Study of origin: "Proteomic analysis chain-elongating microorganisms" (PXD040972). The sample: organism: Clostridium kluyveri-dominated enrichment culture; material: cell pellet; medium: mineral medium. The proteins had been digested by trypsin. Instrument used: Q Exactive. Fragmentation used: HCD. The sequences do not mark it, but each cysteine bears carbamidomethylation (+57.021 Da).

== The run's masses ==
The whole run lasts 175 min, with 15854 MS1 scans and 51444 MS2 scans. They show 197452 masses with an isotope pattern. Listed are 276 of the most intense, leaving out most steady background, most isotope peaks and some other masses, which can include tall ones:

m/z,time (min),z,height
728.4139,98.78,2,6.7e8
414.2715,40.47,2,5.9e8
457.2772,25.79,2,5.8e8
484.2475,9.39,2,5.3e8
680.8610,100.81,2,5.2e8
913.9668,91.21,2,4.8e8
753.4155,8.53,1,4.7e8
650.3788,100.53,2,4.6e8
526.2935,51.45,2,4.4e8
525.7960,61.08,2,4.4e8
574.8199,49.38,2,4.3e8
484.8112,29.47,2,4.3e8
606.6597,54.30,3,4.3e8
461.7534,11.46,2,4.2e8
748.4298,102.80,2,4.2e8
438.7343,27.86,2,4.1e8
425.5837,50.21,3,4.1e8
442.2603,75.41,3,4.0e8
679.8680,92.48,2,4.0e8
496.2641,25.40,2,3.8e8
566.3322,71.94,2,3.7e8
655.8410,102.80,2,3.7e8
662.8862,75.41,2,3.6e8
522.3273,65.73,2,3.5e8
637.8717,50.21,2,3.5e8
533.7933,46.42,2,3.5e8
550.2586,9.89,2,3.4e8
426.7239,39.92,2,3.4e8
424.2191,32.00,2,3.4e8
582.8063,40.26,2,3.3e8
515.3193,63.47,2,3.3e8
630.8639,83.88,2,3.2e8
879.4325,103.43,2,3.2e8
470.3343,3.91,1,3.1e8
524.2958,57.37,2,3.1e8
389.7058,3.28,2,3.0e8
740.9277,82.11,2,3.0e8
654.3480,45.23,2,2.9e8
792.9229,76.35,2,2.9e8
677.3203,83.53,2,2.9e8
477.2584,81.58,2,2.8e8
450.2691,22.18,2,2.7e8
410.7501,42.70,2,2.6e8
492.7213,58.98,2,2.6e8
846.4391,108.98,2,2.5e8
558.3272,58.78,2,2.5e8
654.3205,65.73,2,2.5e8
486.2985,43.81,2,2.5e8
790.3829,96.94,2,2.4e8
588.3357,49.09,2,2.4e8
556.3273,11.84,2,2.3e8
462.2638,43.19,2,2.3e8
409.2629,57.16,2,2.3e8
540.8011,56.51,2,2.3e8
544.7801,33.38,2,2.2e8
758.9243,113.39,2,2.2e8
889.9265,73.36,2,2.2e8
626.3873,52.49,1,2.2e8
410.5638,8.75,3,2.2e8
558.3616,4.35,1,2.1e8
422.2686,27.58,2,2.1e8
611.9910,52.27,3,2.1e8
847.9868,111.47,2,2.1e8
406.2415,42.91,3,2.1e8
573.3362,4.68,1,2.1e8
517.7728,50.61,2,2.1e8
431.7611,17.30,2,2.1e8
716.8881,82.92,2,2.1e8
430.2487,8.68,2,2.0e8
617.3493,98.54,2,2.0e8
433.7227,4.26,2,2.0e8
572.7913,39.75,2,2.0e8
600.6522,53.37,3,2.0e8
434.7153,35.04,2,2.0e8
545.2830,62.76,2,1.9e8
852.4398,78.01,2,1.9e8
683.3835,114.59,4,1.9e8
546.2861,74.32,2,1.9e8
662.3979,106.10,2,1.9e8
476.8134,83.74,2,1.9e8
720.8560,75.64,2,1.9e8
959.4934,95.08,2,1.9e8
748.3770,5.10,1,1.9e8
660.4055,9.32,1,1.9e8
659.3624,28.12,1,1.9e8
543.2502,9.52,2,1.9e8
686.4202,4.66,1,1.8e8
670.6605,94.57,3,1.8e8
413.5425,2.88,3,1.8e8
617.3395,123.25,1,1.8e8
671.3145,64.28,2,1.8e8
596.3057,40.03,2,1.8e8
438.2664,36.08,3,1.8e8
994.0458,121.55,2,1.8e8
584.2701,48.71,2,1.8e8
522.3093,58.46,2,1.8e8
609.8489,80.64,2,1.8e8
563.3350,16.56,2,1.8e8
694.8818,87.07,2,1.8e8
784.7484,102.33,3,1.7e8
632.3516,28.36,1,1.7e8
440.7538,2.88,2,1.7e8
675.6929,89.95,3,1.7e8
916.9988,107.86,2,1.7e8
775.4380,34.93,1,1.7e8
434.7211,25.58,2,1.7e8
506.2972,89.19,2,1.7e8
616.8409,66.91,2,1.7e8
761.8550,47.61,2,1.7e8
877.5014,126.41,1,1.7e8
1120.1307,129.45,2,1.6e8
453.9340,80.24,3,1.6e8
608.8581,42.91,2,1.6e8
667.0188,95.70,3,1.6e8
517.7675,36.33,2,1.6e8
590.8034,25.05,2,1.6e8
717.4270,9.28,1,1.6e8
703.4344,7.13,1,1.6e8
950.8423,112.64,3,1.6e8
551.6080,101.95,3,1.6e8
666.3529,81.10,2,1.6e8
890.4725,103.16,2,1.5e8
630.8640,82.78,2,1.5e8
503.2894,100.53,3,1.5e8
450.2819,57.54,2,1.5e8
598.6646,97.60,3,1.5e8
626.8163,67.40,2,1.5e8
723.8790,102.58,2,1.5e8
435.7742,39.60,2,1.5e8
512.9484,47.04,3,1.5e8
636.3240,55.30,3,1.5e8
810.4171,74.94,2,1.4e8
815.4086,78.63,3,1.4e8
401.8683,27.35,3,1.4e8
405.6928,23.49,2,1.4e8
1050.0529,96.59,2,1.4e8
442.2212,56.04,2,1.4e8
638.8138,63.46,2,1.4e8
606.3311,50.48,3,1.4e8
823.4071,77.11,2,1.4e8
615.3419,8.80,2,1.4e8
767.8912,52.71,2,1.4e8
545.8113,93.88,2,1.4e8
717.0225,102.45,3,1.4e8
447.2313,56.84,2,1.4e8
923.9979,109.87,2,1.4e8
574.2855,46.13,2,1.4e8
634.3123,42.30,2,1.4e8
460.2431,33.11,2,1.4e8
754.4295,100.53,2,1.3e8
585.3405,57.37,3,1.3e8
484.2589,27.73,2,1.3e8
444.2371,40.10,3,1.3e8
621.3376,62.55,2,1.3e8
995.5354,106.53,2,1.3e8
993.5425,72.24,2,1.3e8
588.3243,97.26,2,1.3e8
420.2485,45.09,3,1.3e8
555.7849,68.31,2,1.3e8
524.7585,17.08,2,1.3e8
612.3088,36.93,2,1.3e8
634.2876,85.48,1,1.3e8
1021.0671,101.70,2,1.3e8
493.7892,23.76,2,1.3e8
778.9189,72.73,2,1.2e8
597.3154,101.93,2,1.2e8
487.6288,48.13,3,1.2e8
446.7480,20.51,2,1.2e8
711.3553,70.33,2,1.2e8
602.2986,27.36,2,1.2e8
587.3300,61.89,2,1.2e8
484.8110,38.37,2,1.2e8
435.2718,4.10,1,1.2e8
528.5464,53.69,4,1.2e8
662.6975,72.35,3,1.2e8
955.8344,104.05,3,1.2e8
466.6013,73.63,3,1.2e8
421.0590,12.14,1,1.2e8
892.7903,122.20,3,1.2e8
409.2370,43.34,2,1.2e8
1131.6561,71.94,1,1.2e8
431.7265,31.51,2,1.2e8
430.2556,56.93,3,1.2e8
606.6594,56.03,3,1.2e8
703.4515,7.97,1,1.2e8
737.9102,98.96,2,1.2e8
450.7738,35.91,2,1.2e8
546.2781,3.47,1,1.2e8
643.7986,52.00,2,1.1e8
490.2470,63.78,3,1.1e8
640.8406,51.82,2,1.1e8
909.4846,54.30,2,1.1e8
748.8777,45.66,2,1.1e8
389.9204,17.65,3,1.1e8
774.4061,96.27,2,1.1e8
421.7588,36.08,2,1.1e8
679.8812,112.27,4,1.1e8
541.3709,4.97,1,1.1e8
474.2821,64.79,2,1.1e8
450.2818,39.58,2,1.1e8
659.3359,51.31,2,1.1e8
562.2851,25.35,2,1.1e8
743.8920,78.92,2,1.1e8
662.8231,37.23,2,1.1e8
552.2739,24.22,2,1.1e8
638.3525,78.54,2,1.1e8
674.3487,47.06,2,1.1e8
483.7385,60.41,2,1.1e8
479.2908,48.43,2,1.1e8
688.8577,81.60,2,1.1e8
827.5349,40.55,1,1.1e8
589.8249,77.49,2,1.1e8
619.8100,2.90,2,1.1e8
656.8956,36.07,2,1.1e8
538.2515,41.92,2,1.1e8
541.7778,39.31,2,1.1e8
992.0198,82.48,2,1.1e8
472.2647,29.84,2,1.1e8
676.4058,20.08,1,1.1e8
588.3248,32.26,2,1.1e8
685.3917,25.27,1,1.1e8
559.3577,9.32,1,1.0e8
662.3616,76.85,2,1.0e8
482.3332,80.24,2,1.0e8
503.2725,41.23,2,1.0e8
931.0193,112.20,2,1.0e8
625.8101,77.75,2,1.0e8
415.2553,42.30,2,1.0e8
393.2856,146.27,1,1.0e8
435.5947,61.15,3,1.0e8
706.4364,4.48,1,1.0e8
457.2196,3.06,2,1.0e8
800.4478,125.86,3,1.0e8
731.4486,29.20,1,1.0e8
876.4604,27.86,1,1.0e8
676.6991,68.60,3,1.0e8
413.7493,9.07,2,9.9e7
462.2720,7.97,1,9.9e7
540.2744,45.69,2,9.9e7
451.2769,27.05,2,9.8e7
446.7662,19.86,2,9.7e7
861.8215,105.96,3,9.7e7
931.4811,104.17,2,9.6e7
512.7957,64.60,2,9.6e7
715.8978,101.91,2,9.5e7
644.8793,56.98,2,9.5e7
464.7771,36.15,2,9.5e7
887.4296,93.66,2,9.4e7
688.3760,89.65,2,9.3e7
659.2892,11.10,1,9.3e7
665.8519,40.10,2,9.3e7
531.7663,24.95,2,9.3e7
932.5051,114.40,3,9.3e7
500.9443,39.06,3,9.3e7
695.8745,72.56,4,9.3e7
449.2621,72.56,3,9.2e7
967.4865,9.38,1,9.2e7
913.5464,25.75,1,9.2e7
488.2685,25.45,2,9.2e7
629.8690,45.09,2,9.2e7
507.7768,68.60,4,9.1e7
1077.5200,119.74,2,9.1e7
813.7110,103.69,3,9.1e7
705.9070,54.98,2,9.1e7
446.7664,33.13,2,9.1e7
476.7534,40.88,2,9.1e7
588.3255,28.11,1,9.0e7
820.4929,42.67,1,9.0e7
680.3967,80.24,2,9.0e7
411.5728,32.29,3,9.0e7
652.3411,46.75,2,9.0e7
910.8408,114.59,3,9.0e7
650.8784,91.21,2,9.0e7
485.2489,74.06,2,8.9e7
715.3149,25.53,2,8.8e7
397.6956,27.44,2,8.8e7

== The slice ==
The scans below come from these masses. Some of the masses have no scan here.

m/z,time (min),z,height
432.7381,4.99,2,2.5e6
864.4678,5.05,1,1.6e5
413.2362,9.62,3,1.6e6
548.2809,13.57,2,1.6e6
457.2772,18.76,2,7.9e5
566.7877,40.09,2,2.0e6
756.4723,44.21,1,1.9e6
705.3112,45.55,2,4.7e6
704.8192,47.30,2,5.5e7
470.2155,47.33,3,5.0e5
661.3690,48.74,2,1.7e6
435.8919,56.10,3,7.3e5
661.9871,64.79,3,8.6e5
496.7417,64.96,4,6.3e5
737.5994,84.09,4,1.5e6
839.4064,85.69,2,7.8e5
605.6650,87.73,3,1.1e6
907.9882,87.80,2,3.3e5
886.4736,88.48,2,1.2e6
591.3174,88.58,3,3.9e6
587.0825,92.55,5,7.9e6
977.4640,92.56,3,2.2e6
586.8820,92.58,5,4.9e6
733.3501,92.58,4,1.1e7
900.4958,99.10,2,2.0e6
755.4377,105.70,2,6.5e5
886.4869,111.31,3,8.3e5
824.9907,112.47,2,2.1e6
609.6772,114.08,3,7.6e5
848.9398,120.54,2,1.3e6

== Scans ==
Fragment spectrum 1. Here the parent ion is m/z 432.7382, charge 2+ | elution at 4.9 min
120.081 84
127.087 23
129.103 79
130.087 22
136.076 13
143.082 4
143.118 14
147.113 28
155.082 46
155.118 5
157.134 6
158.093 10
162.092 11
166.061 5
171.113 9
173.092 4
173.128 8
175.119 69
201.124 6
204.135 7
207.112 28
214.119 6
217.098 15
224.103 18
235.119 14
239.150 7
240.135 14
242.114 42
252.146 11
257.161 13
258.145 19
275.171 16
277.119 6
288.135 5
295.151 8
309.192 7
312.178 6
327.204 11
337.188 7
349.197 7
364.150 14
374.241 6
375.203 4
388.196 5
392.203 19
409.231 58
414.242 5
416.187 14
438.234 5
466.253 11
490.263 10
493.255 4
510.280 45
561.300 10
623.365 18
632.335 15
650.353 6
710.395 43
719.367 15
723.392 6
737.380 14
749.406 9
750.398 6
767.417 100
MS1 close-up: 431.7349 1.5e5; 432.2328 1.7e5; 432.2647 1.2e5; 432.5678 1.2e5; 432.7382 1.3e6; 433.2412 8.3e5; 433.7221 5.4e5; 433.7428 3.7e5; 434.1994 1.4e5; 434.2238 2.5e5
Ranking:
1) PGSITPHR, firm, 99%
Peaks accounted for: 767.417 is y7+, 175.119 is y1+, 409.231 is y3+, 155.082 is b2+, 510.280 is y4+, 710.395 is y6+, 242.114 is b3+, 127.087 is a2+, 392.203 is y3-NH3+, 258.145 is int. GSI, 224.103 is b3-H2O+, 623.365 is y5+, 235.119 is int. PH, 240.135 is int. GSI-H2O, 158.093 is y1-NH3+, 749.406 is y7-H2O+, 173.128 is int. SI-CO, 295.151 is y2-NH3+, 337.188 is b4-H2O+, 214.119 is a3+, 201.124 is int. SI, 312.178 is y2+, 438.234 is b5-H2O+, 375.203 is y7-H2O++, 493.255 is y4-NH3+

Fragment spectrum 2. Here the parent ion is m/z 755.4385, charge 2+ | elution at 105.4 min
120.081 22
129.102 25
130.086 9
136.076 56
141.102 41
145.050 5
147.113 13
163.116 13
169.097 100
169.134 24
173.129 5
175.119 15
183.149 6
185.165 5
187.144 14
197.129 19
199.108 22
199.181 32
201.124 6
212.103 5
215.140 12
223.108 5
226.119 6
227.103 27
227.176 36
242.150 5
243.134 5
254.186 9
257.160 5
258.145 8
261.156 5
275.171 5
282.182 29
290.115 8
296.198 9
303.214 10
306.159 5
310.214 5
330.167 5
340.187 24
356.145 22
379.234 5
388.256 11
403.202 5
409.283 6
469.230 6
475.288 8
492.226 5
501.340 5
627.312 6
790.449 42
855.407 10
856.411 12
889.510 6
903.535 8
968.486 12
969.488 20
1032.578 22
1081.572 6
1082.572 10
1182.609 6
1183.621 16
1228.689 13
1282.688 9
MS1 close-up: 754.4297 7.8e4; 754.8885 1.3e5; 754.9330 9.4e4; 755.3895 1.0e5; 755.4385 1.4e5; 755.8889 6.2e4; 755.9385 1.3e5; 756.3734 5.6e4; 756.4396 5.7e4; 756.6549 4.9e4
Ranking:
1) ILVTLLHEMQRR at M+1, firm, 99%
Peaks accounted for: 227.176 is b2+, 199.181 is a2+, 1032.578 is b9-H2O+, 969.488 is y7+, 1183.621 is y9+, 175.119 is y1+, 856.411 is y6+, 1082.572 is y8+, 1282.688 is y10+, 409.283 is b4-H2O+

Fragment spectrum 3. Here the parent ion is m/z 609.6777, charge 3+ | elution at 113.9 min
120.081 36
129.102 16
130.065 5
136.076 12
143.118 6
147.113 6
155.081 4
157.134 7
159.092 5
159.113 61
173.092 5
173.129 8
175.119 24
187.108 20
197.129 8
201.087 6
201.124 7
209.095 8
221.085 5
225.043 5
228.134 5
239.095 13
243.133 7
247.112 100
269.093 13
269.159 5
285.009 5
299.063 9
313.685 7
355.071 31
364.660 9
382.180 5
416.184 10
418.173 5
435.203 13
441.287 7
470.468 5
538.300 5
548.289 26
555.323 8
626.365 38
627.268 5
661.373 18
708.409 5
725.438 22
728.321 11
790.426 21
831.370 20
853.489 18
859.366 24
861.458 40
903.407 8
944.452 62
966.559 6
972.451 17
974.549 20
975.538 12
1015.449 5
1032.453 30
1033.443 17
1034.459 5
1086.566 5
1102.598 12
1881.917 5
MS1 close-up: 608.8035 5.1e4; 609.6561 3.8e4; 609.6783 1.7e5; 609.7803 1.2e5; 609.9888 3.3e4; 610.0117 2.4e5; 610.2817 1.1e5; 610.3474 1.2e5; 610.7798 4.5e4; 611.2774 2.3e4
Ranking:
1) KGAALNAVQIAELLMER, firm, 99%
Peaks accounted for: 861.458 is y7+, 626.365 is b7+, 120.081 is b3-H2O++, 548.289 is y4+, 175.119 is y1+, 725.438 is b8+, 790.426 is y6+, 974.549 is y8+, 661.373 is y5+, 853.489 is b9+, 435.203 is y3+, 1102.598 is y9+, 555.323 is b6+, 313.685 is b7++, 441.287 is b5+, 966.559 is b10+, 538.300 is b6-NH3+, 708.409 is b8-NH3+, 418.173 is y3-NH3+, 269.159 is b6-H2O++

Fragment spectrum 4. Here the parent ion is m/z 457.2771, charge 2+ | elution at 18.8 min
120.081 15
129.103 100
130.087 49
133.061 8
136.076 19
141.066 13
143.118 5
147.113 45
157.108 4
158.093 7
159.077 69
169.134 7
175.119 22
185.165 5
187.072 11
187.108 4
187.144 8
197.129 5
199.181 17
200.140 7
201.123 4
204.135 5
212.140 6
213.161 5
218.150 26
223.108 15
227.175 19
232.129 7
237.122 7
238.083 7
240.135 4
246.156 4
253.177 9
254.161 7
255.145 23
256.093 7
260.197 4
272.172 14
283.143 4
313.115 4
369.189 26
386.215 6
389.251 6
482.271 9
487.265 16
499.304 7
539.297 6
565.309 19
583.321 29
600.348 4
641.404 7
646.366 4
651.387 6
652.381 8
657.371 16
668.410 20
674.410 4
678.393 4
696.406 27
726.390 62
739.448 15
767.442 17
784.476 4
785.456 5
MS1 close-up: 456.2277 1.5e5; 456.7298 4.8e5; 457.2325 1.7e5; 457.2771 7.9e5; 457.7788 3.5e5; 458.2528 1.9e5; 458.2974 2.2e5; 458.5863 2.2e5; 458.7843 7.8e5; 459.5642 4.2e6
Ranking:
1) RPDITLAK, firm, 99%
Peaks accounted for: 129.103 is y1-H2O+, 130.087 is y1-NH3+, 147.113 is y1+, 583.321 is b5+, 696.406 is b6+, 369.189 is b3+, 218.150 is y2+, 668.410 is a6+, 565.309 is b5-H2O+, 767.442 is b7+, 739.448 is a7+, 482.271 is b4+, 254.161 is b2+, 200.140 is y2-H2O+, 678.393 is b6-H2O+, 201.123 is y2-NH3+

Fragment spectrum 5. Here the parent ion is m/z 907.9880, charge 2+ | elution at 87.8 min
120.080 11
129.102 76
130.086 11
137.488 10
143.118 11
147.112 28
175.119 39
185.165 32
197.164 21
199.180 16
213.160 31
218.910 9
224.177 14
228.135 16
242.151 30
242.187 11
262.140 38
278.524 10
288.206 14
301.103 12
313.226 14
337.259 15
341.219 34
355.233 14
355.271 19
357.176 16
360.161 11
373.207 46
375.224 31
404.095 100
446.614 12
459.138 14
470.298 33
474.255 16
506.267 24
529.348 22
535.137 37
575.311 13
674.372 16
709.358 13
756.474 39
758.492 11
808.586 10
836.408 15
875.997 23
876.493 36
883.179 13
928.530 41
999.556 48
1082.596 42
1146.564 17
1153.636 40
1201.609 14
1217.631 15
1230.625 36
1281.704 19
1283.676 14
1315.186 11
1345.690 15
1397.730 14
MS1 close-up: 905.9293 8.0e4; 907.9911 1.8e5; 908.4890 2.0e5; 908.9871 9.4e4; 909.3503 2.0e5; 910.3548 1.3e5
Ranking:
1) KLLDQAM[+15.9949]AGDNIGALLR, good, 90%
Peaks accounted for: 999.556 is y10+, 1082.596 is y11-CH4SO+, 928.530 is y9+, 1153.636 is y12-CH4SO+, 756.474 is y7+, 175.119 is y1+, 876.493 is precursor-CH4SO++ 13C, 470.298 is b4+, 242.151 is int. IGA, 875.997 is precursor-CH4SO++, 529.348 is y5+, 355.271 is b3+, 357.176 is int. LDQ, 1345.690 is y13+, 337.259 is b3-H2O+, 1217.631 is y12+, 355.233 is int. IGAL, 224.177 is b2-H2O+, 288.206 is y2+, 242.187 is b2+

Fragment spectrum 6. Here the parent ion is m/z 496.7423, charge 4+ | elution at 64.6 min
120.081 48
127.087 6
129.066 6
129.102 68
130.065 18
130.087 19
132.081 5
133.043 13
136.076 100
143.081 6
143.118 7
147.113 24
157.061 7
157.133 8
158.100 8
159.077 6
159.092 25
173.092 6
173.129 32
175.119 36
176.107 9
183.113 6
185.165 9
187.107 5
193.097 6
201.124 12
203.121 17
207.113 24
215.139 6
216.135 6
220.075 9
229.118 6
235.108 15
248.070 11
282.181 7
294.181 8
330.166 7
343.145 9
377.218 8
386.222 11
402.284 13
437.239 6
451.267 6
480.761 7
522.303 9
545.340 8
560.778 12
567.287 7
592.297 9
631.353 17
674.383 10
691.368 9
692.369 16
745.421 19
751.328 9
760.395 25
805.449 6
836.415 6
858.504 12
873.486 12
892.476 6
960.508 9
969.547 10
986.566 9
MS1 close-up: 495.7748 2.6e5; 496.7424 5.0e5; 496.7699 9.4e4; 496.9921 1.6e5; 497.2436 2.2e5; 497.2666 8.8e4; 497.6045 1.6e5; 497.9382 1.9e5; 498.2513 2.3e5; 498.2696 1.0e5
Ranking:
1) SKGYEDAICSIENDKVR, firm, 99%
Peaks accounted for: 136.076 is Y immonium, 175.119 is y1+, 760.395 is y6+, 631.353 is y5+, 133.043 is C(cam) immonium, 402.284 is y3+, 560.778 is y9++, 873.486 is y7+, 751.328 is b7+, 960.508 is y8+, 480.761 is y8++, 330.166 is int. SIE, 216.135 is b2+, 437.239 is y7++

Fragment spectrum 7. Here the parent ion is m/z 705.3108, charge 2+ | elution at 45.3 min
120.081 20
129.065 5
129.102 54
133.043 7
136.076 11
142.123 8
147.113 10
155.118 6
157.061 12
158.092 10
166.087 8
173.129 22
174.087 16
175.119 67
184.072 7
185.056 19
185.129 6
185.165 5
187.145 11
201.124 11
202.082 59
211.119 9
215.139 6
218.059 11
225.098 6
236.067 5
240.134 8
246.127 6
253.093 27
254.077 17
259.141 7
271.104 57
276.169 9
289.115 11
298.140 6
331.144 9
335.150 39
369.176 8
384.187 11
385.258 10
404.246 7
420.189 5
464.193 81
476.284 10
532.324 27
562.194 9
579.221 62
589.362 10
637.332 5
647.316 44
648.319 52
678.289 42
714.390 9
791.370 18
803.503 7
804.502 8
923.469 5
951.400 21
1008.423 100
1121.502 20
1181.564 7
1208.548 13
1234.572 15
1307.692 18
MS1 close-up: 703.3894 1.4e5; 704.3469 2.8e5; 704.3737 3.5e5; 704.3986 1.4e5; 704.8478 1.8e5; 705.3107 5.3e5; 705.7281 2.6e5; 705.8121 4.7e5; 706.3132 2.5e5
Ranking:
1) NSSIGCIVN[+0.9840]ECR, firm, 99%
Peaks accounted for: 1008.423 is y8+, 464.193 is y3+, 175.119 is y1+, 579.221 is y4+, 202.082 is b2+, 271.104 is b3-H2O+, 678.289 is y5+, 335.150 is y2+, 173.129 is int. SI-CO, 951.400 is y7+, 1121.502 is y9+, 185.056 is b2-NH3+, 791.370 is y6+, 174.087 is a2+, 1208.548 is y10+, 201.124 is int. SI, 289.115 is b3+, 384.187 is b4-H2O+, 218.059 is int. GC, 158.092 is y1-NH3+, 331.144 is int. IGC, 562.194 is y4-NH3+, 133.043 is C(cam) immonium, 184.072 is b2-H2O+

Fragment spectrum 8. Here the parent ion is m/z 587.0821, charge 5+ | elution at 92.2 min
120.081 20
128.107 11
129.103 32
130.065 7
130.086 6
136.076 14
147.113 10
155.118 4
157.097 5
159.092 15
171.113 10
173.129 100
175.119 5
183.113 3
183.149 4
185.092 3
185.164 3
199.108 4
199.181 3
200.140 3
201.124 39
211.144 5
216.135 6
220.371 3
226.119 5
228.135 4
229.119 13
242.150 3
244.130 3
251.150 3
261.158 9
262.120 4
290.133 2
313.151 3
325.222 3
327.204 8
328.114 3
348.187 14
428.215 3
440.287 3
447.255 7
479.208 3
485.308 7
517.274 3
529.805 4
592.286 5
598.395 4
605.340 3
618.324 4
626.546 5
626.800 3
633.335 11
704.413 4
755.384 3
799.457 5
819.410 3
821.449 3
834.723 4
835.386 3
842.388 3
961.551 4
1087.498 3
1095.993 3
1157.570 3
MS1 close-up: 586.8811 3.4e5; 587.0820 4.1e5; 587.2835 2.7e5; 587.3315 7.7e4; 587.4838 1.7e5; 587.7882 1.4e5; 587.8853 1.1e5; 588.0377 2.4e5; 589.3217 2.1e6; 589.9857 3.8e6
Ranking:
1) SIVEPSKDTTDYEHLQHMWWVSNK at M+1, good, 90%
Peaks accounted for: 173.129 is a2+, 201.124 is b2+, 129.103 is y1-H2O+, 159.092 is W immonium, 348.187 is y3+, 136.076 is Y immonium, 229.119 is int. VE, 633.335 is y5+, 147.113 is y1+, 261.158 is y2+, 447.255 is y4+, 216.135 is int. SK, 130.086 is y1-NH3+, 157.097 is int. PS-CO, 834.723 is y20+++, 819.410 is y6+, 242.150 is int. LQ, 185.092 is int. PS, 251.150 is int. HL, 428.215 is int. PSKD, 244.130 is y2-NH3+, 183.113 is b2-H2O+

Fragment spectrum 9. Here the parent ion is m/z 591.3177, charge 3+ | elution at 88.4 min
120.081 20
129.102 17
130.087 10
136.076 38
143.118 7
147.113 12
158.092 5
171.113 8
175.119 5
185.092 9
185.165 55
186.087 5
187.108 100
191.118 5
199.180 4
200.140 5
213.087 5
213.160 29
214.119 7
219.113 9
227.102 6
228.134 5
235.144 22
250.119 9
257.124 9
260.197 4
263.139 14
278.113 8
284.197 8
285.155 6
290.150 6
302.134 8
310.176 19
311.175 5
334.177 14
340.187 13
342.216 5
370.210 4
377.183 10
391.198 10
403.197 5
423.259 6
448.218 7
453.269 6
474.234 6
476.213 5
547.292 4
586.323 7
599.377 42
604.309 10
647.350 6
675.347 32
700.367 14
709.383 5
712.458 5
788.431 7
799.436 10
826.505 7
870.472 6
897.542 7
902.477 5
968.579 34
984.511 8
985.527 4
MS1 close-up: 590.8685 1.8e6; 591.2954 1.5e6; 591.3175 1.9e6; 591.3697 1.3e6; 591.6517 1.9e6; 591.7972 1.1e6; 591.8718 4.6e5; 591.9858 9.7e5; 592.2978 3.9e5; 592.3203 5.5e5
Ranking:
1) KAFAEGAINAVNYIYK, firm, 99%
Peaks accounted for: 136.076 is Y immonium, 675.347 is b7+, 120.081 is F immonium, 310.176 is y2+, 129.102 is y1-H2O+, 700.367 is y5+, 147.113 is y1+, 604.309 is b6+, 377.183 is int. VNY, 391.198 is int. NYI, 799.436 is y6+, 130.087 is y1-NH3+, 984.511 is y8+, 448.218 is int. AVNY, 788.431 is b8+, 586.323 is y4+, 423.259 is y3+, 647.350 is a7+, 290.150 is int. AFA, 870.472 is y7+, 285.155 is y4-NH3++, 200.140 is b2+, 902.477 is b9+, 370.210 is int. AINA, 547.292 is b5+

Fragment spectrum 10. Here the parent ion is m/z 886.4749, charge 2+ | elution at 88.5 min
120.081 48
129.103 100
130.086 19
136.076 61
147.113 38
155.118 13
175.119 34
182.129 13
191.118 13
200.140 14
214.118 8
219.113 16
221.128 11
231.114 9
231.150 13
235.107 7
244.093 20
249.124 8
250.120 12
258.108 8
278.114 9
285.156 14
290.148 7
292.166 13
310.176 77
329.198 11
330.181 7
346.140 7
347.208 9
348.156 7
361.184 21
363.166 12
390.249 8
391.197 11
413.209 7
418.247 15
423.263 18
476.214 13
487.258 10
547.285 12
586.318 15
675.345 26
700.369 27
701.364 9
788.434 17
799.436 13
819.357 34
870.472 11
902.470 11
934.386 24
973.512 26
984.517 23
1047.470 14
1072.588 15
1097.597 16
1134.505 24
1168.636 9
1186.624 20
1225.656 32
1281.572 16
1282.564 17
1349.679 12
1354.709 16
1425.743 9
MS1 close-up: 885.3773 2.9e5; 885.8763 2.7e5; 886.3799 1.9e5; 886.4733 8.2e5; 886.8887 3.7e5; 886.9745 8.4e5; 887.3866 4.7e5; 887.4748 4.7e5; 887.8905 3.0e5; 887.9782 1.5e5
Same neutral mass as scan 9, in a different charge state and at about the same time. Recurring here: scan 9's y1+, y2+, y3+, y4+, y5+, y6+, y7+ and y8+.
Ranking:
1) KAFAEGAINAVNYIYK, firm, 99%
Peaks accounted for: 129.103 is y1-H2O+, 310.176 is y2+, 136.076 is Y immonium, 120.081 is F immonium, 147.113 is y1+, 1225.656 is y11+, 700.369 is y5+, 973.512 is b10+, 675.345 is b7+, 984.517 is y8+, 1186.624 is b12+, 130.086 is y1-NH3+, 423.263 is y3+, 788.434 is b8+, 219.113 is int. AF, 1354.709 is y12+, 1097.597 is y9+, 418.247 is b4+, 1072.588 is b11+, 586.318 is y4+, 285.156 is int. NAV, 200.140 is b2+, 182.129 is b2-H2O+, 191.118 is int. AF-CO, 799.436 is y6+, 292.166 is y2-H2O+, 547.285 is b5+, 250.120 is int. NY-CO, 1349.679 is b13+, 329.198 is b3-H2O+, 391.197 is int. NYI, 870.472 is y7+, 902.470 is b9+, 487.258 is b10++, 278.114 is int. NY, 1168.636 is y10+, 1425.743 is y13+, 347.208 is b3+, 214.118 is int. VN, 258.108 is int. AEG, 390.249 is a4+, 290.148 is int. AFA, 330.181 is b3-NH3+, 348.156 is int. FAE

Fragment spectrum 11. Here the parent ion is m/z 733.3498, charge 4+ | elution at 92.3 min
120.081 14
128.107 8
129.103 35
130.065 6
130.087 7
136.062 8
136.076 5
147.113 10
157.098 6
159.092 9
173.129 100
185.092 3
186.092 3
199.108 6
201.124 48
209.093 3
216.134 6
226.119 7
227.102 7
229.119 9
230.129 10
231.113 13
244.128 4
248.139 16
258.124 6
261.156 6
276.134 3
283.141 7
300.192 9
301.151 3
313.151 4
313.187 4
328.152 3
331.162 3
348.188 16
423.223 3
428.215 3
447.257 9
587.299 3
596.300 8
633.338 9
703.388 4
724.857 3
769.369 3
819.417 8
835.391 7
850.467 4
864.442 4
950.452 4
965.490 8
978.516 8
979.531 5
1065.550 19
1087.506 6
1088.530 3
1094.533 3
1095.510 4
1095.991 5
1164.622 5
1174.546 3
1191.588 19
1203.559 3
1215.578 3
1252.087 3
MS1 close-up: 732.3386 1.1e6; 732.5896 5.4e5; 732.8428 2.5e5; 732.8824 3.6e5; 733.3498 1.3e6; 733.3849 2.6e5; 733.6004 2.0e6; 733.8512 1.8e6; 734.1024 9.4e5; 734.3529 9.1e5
Ranking:
1) SIVEPSKDTTDYEHLQHMWWVSNK, firm, 99%
Peaks accounted for: 173.129 is a2+, 201.124 is b2+, 129.103 is y1-H2O+, 348.188 is y3+, 147.113 is y1+, 229.119 is int. VE, 300.192 is b3+, 447.257 is y4+, 159.092 is W immonium, 633.338 is y5+, 819.417 is y6+, 283.141 is int. VSN-H2O, 130.087 is y1-NH3+, 227.102 is int. EP, 216.134 is int. SK, 261.156 is y2+, 1087.506 is y8+, 157.098 is int. PS-CO, 199.108 is int. EP-CO, 136.076 is Y immonium, 313.187 is int. PSK, 950.452 is y7+, 244.128 is y2-NH3+, 209.093 is int. EP-H2O, 185.092 is int. PS, 331.162 is y3-NH3+, 301.151 is int. VSN, 1215.578 is y9+, 428.215 is int. PSKD
Probable co-eluting peptide: QFPETAEQLFEK (2+), giving 276.134 is b2+, 423.223 is y3+, 864.442 is y7+, 965.490 is y8+, 1094.533 is y9+, 1191.588 is y10+

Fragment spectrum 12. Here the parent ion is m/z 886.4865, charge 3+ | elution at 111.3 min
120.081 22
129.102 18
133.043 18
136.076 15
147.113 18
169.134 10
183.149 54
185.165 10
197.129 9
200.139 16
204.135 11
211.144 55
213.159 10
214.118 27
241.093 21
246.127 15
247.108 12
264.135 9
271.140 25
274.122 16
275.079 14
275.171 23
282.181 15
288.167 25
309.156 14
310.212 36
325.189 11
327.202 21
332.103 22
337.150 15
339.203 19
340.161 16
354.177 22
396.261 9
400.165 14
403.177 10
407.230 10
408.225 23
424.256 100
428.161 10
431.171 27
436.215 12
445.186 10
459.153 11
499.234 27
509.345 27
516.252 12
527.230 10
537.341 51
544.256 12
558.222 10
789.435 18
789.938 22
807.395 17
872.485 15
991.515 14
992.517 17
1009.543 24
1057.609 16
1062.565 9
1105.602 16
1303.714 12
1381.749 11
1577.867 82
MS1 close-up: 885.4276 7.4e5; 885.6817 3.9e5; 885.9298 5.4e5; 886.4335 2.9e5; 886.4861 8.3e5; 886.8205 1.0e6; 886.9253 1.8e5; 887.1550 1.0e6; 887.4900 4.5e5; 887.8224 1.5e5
Ranking:
1) VGNCLPIVNIPVGTTIHNIELQAGK, good, 90%
Peaks accounted for: 424.256 is int. PIVN, 1577.867 is y15+, 537.341 is int. PIVNI, 310.212 is int. PIV, 431.171 is b4+, 271.140 is b3+, 1009.543 is y9+, 275.171 is y3+, 332.103 is int. GNC, 789.938 is y15++ 13C, 327.202 is int. IVN, 789.435 is y15++, 129.102 is a2+, 133.043 is C(cam) immonium, 147.113 is y1+, 992.517 is y9-NH3+, 1105.602 is y10-NH3+, 1057.609 is y20++, 872.485 is y8+, 544.256 is b5+, 1381.749 is y13+, 325.189 is int. NIP, 204.135 is y2+, 445.186 is int. GNCL, 403.177 is a4+, 527.230 is b5-NH3+

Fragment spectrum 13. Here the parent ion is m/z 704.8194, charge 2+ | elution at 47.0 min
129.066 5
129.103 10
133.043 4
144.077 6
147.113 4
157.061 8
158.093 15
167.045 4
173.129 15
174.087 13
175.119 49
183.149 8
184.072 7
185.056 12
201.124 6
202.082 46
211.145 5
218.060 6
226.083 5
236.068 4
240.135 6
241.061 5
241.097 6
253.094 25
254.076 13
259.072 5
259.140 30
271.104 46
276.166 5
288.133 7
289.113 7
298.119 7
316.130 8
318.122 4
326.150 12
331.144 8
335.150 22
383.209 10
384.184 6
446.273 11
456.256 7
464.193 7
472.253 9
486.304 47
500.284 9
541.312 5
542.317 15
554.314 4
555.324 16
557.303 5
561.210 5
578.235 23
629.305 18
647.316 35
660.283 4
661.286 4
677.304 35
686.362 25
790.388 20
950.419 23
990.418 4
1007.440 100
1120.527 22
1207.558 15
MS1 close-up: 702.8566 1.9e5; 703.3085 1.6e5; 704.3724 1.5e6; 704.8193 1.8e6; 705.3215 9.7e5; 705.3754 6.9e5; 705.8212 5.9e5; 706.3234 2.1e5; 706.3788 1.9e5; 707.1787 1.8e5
Relative to scan 7, the neutral mass is about 0.98 Da lighter. Recurring here: scan 7's b2+, b3+, y1+, y2+ and y3+. Shifted by that mass: scan 7's y4+ to 578.235, y5+ to 677.304, y6+ to 790.388, y7+ to 950.419, y8+ to 1007.440.
Ranking:
1) NSSIGCIVNECR, firm, 99%
Peaks accounted for: 1007.440 is y8+, 175.119 is y1+, 271.104 is b3-H2O+, 202.082 is b2+, 677.304 is y5+, 950.419 is y7+, 578.235 is y4+, 335.150 is y2+, 1120.527 is y9+, 790.388 is y6+, 173.129 is int. SI-CO, 158.093 is y1-NH3+, 1207.558 is y10+, 174.087 is a2+, 185.056 is b2-NH3+, 331.144 is int. IGC, 289.113 is b3+, 464.193 is y3+, 184.072 is b2-H2O+, 201.124 is int. SI, 384.184 is b4-H2O+, 218.060 is int. GC, 561.210 is y4-NH3+, 133.043 is C(cam) immonium, 318.122 is y2-NH3+, 660.283 is y5-NH3+, 990.418 is y8-NH3+

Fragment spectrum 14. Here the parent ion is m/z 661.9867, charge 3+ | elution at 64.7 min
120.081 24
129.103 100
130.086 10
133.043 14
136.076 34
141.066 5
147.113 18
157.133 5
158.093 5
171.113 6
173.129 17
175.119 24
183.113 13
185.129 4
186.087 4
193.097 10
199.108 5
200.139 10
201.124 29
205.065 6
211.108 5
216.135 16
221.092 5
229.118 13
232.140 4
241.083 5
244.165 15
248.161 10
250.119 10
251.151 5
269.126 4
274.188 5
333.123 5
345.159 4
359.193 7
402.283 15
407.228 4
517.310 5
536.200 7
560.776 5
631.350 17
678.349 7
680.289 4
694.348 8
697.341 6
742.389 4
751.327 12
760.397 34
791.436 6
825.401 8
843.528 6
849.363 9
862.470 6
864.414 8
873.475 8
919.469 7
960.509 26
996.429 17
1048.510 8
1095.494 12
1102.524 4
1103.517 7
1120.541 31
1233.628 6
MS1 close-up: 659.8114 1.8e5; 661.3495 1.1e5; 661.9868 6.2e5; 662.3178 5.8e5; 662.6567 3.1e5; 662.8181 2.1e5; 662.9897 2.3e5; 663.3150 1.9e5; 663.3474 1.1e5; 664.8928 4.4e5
The same neutral mass as scan 6, at another charge and at about the same time. Shared peaks include that scan's b7+, y1+, y3+, y5+, y6+, y7+, y8+ and y9++.
Ranking:
1) SKGYEDAICSIENDKVR, firm, 99%
Peaks accounted for: 136.076 is Y immonium, 760.397 is y6+, 1120.541 is y9+, 960.509 is y8+, 175.119 is y1+, 631.350 is y5+, 216.135 is b2+, 402.283 is y3+, 133.043 is C(cam) immonium, 751.327 is b7+, 873.475 is y7+, 864.414 is b8+, 1103.517 is y9-NH3+, 1233.628 is y10+, 517.310 is y4+, 199.108 is b2-NH3+, 560.776 is y9++, 158.093 is y1-NH3+, 274.188 is y2+, 345.159 is int. AIC, 742.389 is y6-H2O+, 680.289 is b6+, 1102.524 is y9-H2O+

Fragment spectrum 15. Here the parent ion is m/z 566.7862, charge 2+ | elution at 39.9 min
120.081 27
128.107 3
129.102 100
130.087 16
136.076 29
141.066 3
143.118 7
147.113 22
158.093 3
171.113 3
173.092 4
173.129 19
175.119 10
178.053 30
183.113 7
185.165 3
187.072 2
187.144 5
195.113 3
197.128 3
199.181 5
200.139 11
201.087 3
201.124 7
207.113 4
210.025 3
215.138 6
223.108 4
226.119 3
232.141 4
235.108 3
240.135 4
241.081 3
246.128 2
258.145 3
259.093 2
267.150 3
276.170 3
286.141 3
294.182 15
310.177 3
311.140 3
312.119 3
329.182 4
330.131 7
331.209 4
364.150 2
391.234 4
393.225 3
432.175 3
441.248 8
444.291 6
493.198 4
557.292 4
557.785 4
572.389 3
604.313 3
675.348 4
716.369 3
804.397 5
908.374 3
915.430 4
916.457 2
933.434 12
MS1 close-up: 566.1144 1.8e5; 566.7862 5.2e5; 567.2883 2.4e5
Ranking:
1) AKEEAYFFK, firm, 99%
Peaks accounted for: 129.102 is y1-H2O+, 136.076 is Y immonium, 120.081 is F immonium, 147.113 is y1+, 130.087 is y1-NH3+, 294.182 is y2+, 933.434 is y7+, 200.139 is b2+, 441.248 is y3+, 330.131 is int. EEA, 183.113 is b2-NH3+, 804.397 is y6+, 915.430 is y7-H2O+, 329.182 is b3+, 557.785 is precursor-H2O++, 675.348 is y5+, 604.313 is y4+, 312.119 is int. EEA-H2O, 276.170 is y2-H2O+, 364.150 is int. EAY

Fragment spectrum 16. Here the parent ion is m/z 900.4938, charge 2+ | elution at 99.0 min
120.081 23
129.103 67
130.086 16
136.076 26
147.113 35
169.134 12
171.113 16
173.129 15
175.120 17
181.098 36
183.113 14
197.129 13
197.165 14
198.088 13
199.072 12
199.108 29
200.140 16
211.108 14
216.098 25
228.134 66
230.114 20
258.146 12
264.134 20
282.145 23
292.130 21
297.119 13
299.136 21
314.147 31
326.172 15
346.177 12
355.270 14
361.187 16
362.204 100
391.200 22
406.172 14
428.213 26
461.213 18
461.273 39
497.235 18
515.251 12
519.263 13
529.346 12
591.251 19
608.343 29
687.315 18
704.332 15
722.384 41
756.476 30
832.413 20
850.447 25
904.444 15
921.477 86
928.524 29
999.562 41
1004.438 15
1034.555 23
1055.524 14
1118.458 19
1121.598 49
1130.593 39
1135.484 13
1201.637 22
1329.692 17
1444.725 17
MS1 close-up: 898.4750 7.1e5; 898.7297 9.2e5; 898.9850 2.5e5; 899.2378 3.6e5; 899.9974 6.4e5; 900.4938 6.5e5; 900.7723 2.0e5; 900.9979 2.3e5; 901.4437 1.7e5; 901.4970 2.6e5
Ranking:
1) KLLDQAMAGDNIGALLR at M+1, firm, 99%
Peaks accounted for: 999.562 is y10+, 1130.593 is y11+, 756.476 is y7+, 928.524 is y9+, 1201.637 is y12+, 1444.725 is y14+, 1329.692 is y13+, 175.120 is y1+, 355.270 is b3+, 529.346 is y5+

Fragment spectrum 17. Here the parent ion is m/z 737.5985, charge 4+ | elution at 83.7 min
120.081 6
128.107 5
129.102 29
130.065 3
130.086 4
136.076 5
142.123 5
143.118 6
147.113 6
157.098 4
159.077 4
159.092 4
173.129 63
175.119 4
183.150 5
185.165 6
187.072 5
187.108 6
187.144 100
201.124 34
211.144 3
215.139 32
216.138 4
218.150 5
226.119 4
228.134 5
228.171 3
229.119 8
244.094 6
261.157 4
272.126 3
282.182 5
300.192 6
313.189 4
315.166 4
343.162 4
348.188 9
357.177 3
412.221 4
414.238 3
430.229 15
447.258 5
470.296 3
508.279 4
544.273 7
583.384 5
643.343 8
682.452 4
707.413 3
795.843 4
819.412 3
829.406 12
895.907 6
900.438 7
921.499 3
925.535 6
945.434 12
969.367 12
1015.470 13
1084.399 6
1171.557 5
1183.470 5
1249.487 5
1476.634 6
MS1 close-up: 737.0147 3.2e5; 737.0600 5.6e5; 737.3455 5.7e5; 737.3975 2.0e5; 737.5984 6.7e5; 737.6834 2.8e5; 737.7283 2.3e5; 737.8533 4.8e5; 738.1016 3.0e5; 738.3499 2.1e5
Ranking:
1) SIVEPSKDTTDYEHLQHM[+15.9949]WWVSNK at M+1, good, 85%
Peaks accounted for: 173.129 is a2+, 201.124 is b2+, 129.102 is y1-H2O+, 430.229 is y4-NH3+, 348.188 is y3+, 147.113 is y1+, 300.192 is b3+, 447.258 is y4+, 282.182 is b3-H2O+, 136.076 is Y immonium, 130.086 is y1-NH3+, 159.092 is W immonium, 508.279 is b5-H2O+, 261.157 is y2+, 313.189 is int. PSK, 819.412 is y6+

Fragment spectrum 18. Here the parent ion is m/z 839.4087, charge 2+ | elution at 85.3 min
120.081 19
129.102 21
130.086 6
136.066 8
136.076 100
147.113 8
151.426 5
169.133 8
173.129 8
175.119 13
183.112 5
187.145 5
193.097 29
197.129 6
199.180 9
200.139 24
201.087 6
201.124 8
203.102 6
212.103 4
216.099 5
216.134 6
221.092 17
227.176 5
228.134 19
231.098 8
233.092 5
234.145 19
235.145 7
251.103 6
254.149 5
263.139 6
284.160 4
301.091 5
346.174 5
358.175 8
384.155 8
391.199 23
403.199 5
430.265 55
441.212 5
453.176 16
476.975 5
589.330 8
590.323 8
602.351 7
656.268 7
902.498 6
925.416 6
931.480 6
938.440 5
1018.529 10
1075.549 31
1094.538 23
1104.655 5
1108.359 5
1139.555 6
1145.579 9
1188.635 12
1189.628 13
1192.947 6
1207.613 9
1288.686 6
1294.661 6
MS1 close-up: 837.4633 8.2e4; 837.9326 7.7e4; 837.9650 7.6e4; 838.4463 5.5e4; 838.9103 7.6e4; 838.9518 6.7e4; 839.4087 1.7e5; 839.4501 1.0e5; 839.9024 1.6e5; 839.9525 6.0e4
Ranking:
1) GYYSIYDDVATPVSK, good, 90%
Peaks accounted for: 136.076 is Y immonium, 430.265 is y4+, 193.097 is a2+, 1094.538 is y10+, 129.102 is y1-H2O+, 234.145 is y2+, 221.092 is b2+, 453.176 is b4-H2O+, 1207.613 is y11+, 173.129 is int. SI-CO, 384.155 is b3+, 147.113 is y1+, 169.133 is int. PV-CO, 201.124 is int. SI, 602.351 is y6+, 197.129 is int. PV, 1294.661 is y12+, 251.103 is int. YS, 130.086 is y1-NH3+, 931.480 is y9+, 216.134 is y2-H2O+, 183.112 is int. SI-H2O, 233.092 is int. YS-H2O, 284.160 is int. PVS

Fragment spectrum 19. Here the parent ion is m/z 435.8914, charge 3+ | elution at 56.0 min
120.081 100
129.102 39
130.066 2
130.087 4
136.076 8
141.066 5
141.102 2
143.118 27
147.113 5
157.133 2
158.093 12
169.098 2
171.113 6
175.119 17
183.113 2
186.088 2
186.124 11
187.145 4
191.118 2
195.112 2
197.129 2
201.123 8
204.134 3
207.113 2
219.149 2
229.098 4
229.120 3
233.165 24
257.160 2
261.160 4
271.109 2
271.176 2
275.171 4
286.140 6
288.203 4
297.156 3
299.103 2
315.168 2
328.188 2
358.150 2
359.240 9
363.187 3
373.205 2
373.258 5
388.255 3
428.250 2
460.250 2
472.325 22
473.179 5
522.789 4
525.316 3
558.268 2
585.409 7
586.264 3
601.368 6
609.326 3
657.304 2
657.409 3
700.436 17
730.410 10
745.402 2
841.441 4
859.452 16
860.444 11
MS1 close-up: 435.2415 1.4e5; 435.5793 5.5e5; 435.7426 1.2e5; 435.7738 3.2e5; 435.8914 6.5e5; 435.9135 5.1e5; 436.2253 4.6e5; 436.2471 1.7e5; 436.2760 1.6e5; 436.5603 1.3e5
Ranking:
1) NAFIDGYHIAGK, firm, 99%
Peaks accounted for: 120.081 is F immonium, 129.102 is y1-H2O+, 158.093 is a2+, 186.124 is y2-H2O+, 136.076 is Y immonium, 286.140 is int. IDG, 147.113 is y1+, 473.179 is int. DGYH, 130.087 is y1-NH3+, 275.171 is y3+, 388.255 is y4+, 204.134 is y2+, 525.316 is y5+, 186.088 is b2+, 358.150 is int. GYH, 745.402 is y7+, 257.160 is y3-H2O+, 373.205 is y7++

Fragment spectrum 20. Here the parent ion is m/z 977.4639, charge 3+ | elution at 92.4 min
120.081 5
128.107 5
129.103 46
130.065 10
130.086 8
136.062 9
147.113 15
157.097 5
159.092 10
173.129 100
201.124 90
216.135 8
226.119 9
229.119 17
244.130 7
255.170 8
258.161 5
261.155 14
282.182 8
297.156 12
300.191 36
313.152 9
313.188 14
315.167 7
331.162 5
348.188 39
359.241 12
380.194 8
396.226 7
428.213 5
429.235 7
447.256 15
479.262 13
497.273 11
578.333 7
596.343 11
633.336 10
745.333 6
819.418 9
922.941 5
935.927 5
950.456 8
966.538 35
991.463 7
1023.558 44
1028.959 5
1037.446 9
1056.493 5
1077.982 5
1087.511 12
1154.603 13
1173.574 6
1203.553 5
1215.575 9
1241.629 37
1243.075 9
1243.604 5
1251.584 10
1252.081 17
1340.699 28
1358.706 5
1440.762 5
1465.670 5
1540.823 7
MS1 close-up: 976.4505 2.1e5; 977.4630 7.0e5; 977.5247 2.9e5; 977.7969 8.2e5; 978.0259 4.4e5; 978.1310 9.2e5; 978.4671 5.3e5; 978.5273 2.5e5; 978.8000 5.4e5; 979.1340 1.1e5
The same neutral mass as scan 11, at another charge and at about the same time. Shared peaks include scan 11's y2+, y3+, y4+, y5+, y6+, y7+, y8+ and y9+.
Ranking:
1) SIVEPSKDTTDYEHLQHMWWVSNK, firm, 99%
Peaks accounted for: 173.129 is a2+, 201.124 is b2+, 129.103 is y1-H2O+, 348.188 is y3+, 300.191 is b3+, 1252.081 is y20++ 13C, 229.119 is int. VE, 147.113 is y1+, 447.256 is y4+, 261.155 is y2+, 313.188 is int. PSK, 1087.511 is y8+, 159.092 is W immonium, 633.336 is y5+, 1251.584 is y20++, 819.418 is y6+, 1243.075 is y20-NH3++, 1215.575 is y9+, 380.194 is int. EHL, 282.182 is b3-H2O+, 950.456 is y7+, 216.135 is int. SK, 130.086 is y1-NH3+, 429.235 is b4+, 244.130 is y2-NH3+, 1173.574 is b11+, 1056.493 is b18++, 428.213 is int. PSKD, 1465.670 is b13+, 331.162 is y3-NH3+
Probable co-eluting peptide: VGGTVTVVSMGPPQAVDALR (2+), giving 157.097 is b2+, 315.167 is b4+, 359.241 is y3+, 966.538 is y9+, 1023.558 is y10+, 1154.603 is y11+, 1241.629 is y12+, 1340.699 is y13+, 1540.823 is y15+

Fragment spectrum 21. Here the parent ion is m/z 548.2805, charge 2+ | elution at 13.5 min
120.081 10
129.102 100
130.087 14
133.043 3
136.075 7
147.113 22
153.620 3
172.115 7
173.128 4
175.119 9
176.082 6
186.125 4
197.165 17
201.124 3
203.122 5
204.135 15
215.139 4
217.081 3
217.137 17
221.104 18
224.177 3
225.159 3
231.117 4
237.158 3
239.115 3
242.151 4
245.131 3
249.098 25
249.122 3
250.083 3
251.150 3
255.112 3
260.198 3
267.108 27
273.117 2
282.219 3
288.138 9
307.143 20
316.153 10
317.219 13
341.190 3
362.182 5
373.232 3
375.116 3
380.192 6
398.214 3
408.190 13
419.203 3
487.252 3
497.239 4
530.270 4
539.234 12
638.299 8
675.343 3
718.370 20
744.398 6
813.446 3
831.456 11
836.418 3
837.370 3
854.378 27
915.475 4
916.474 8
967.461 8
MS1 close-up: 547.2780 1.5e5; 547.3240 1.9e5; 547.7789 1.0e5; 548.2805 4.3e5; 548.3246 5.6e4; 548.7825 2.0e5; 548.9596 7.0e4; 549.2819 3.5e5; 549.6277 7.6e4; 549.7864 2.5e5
Ranking:
1) KISEVMTCK, firm, 99%
Peaks accounted for: 129.102 is y1-H2O+, 854.378 is y7+, 147.113 is y1+, 307.143 is y2+, 130.087 is y1-NH3+, 408.190 is y3+, 539.234 is y4+, 316.153 is int. SEV, 967.461 is y8+, 638.299 is y5+, 224.177 is b2-H2O+, 225.159 is b2-NH3+, 133.043 is C(cam) immonium

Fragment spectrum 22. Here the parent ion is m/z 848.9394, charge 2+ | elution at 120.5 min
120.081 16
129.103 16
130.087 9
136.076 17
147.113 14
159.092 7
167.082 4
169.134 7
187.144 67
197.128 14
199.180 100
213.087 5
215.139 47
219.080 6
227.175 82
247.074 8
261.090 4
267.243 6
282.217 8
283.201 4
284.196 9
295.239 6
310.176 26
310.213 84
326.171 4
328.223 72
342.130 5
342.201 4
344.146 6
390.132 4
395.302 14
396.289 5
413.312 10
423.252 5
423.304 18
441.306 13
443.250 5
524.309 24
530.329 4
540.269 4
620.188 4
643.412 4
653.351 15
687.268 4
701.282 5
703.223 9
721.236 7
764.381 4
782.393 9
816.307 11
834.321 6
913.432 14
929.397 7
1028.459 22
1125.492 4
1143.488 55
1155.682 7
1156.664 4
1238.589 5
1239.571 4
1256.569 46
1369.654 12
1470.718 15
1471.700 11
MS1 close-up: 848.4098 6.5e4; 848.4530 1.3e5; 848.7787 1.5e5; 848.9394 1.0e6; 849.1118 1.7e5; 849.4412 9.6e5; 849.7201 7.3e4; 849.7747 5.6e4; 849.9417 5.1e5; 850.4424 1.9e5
Ranking:
1) ILTLLDDMEETLYK, firm, 99%
Peaks accounted for: 199.180 is a2+, 310.213 is b3-H2O+, 227.175 is b2+, 328.223 is b3+, 187.144 is int. LT-CO, 1143.488 is y9+, 215.139 is int. LT, 1256.569 is y10+, 310.176 is y2+, 524.309 is y4+, 1028.459 is y8+, 136.076 is Y immonium, 129.103 is y1-H2O+, 653.351 is y5+, 197.128 is int. LT-H2O, 147.113 is y1+, 913.432 is y7+, 441.306 is b4+, 1369.654 is y11+, 413.312 is a4+, 782.393 is y6+, 130.087 is y1-NH3+, 247.074 is int. DM, 219.080 is int. DM-CO, 344.146 is int. LDD, 443.250 is int. TLLD, 261.090 is int. ME, 764.381 is y6-H2O+, 390.132 is int. MEE, 342.201 is int. LLD

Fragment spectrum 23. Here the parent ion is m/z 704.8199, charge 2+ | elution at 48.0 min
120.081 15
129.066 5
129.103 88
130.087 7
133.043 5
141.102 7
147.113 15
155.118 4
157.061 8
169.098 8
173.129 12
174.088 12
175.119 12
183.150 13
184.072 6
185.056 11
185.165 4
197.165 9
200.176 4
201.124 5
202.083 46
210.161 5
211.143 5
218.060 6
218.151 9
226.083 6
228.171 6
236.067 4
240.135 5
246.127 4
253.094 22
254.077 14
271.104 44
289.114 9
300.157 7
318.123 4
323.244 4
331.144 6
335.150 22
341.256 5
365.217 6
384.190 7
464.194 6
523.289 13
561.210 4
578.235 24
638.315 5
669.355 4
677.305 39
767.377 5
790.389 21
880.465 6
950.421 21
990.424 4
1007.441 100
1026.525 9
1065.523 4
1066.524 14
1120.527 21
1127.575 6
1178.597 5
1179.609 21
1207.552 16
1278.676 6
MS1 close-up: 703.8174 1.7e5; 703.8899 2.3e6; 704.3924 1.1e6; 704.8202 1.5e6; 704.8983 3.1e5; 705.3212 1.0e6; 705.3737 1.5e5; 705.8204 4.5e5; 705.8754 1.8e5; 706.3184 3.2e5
Same precursor as scan 13. Shared peaks include that scan's y3+, y4+, y5+, y6+, y7+, y8+, y9+ and y10+.
Ranking:
1) NSSIGCIVNECR, firm, 99%
Peaks accounted for: 1007.441 is y8+, 202.083 is b2+, 271.104 is b3-H2O+, 677.305 is y5+, 578.235 is y4+, 335.150 is y2+, 1120.527 is y9+, 790.389 is y6+, 950.421 is y7+, 1207.552 is y10+, 173.129 is int. SI-CO, 174.088 is a2+, 175.119 is y1+, 185.056 is b2-NH3+, 289.114 is b3+, 384.190 is b4-H2O+, 464.194 is y3+, 331.144 is int. IGC, 218.060 is int. GC, 184.072 is b2-H2O+, 201.124 is int. SI, 133.043 is C(cam) immonium, 561.210 is y4-NH3+, 990.424 is y8-NH3+, 318.123 is y2-NH3+

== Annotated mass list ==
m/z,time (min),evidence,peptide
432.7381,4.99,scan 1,PGSITPHR
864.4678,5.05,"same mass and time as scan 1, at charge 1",PGSITPHR
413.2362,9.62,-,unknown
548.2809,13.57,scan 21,KISEVMTCK
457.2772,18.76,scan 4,RPDITLAK
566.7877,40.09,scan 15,AKEEAYFFK
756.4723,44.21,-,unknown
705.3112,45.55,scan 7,NSSIGCIVN[+0.9840]ECR
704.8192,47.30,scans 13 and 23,NSSIGCIVNECR
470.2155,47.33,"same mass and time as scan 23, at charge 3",NSSIGCIVNECR
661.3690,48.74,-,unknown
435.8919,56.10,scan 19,NAFIDGYHIAGK
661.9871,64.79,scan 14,SKGYEDAICSIENDKVR
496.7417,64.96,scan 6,SKGYEDAICSIENDKVR
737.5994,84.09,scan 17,SIVEPSKDTTDYEHLQHM[+15.9949]WWVSNK at M+1
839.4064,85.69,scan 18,GYYSIYDDVATPVSK
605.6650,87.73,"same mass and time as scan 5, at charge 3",KLLDQAM[+15.9949]AGDNIGALLR
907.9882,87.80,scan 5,KLLDQAM[+15.9949]AGDNIGALLR
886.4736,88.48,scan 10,KAFAEGAINAVNYIYK
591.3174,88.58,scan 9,KAFAEGAINAVNYIYK
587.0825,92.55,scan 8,SIVEPSKDTTDYEHLQHMWWVSNK at M+1
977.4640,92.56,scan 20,SIVEPSKDTTDYEHLQHMWWVSNK
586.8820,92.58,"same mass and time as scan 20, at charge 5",SIVEPSKDTTDYEHLQHMWWVSNK
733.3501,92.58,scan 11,SIVEPSKDTTDYEHLQHMWWVSNK
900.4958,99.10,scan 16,KLLDQAMAGDNIGALLR at M+1
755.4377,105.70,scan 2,ILVTLLHEMQRR at M+1
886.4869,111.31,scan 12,VGNCLPIVNIPVGTTIHNIELQAGK
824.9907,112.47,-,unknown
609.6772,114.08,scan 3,KGAALNAVQIAELLMER
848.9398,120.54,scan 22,ILTLLDDMEETLYK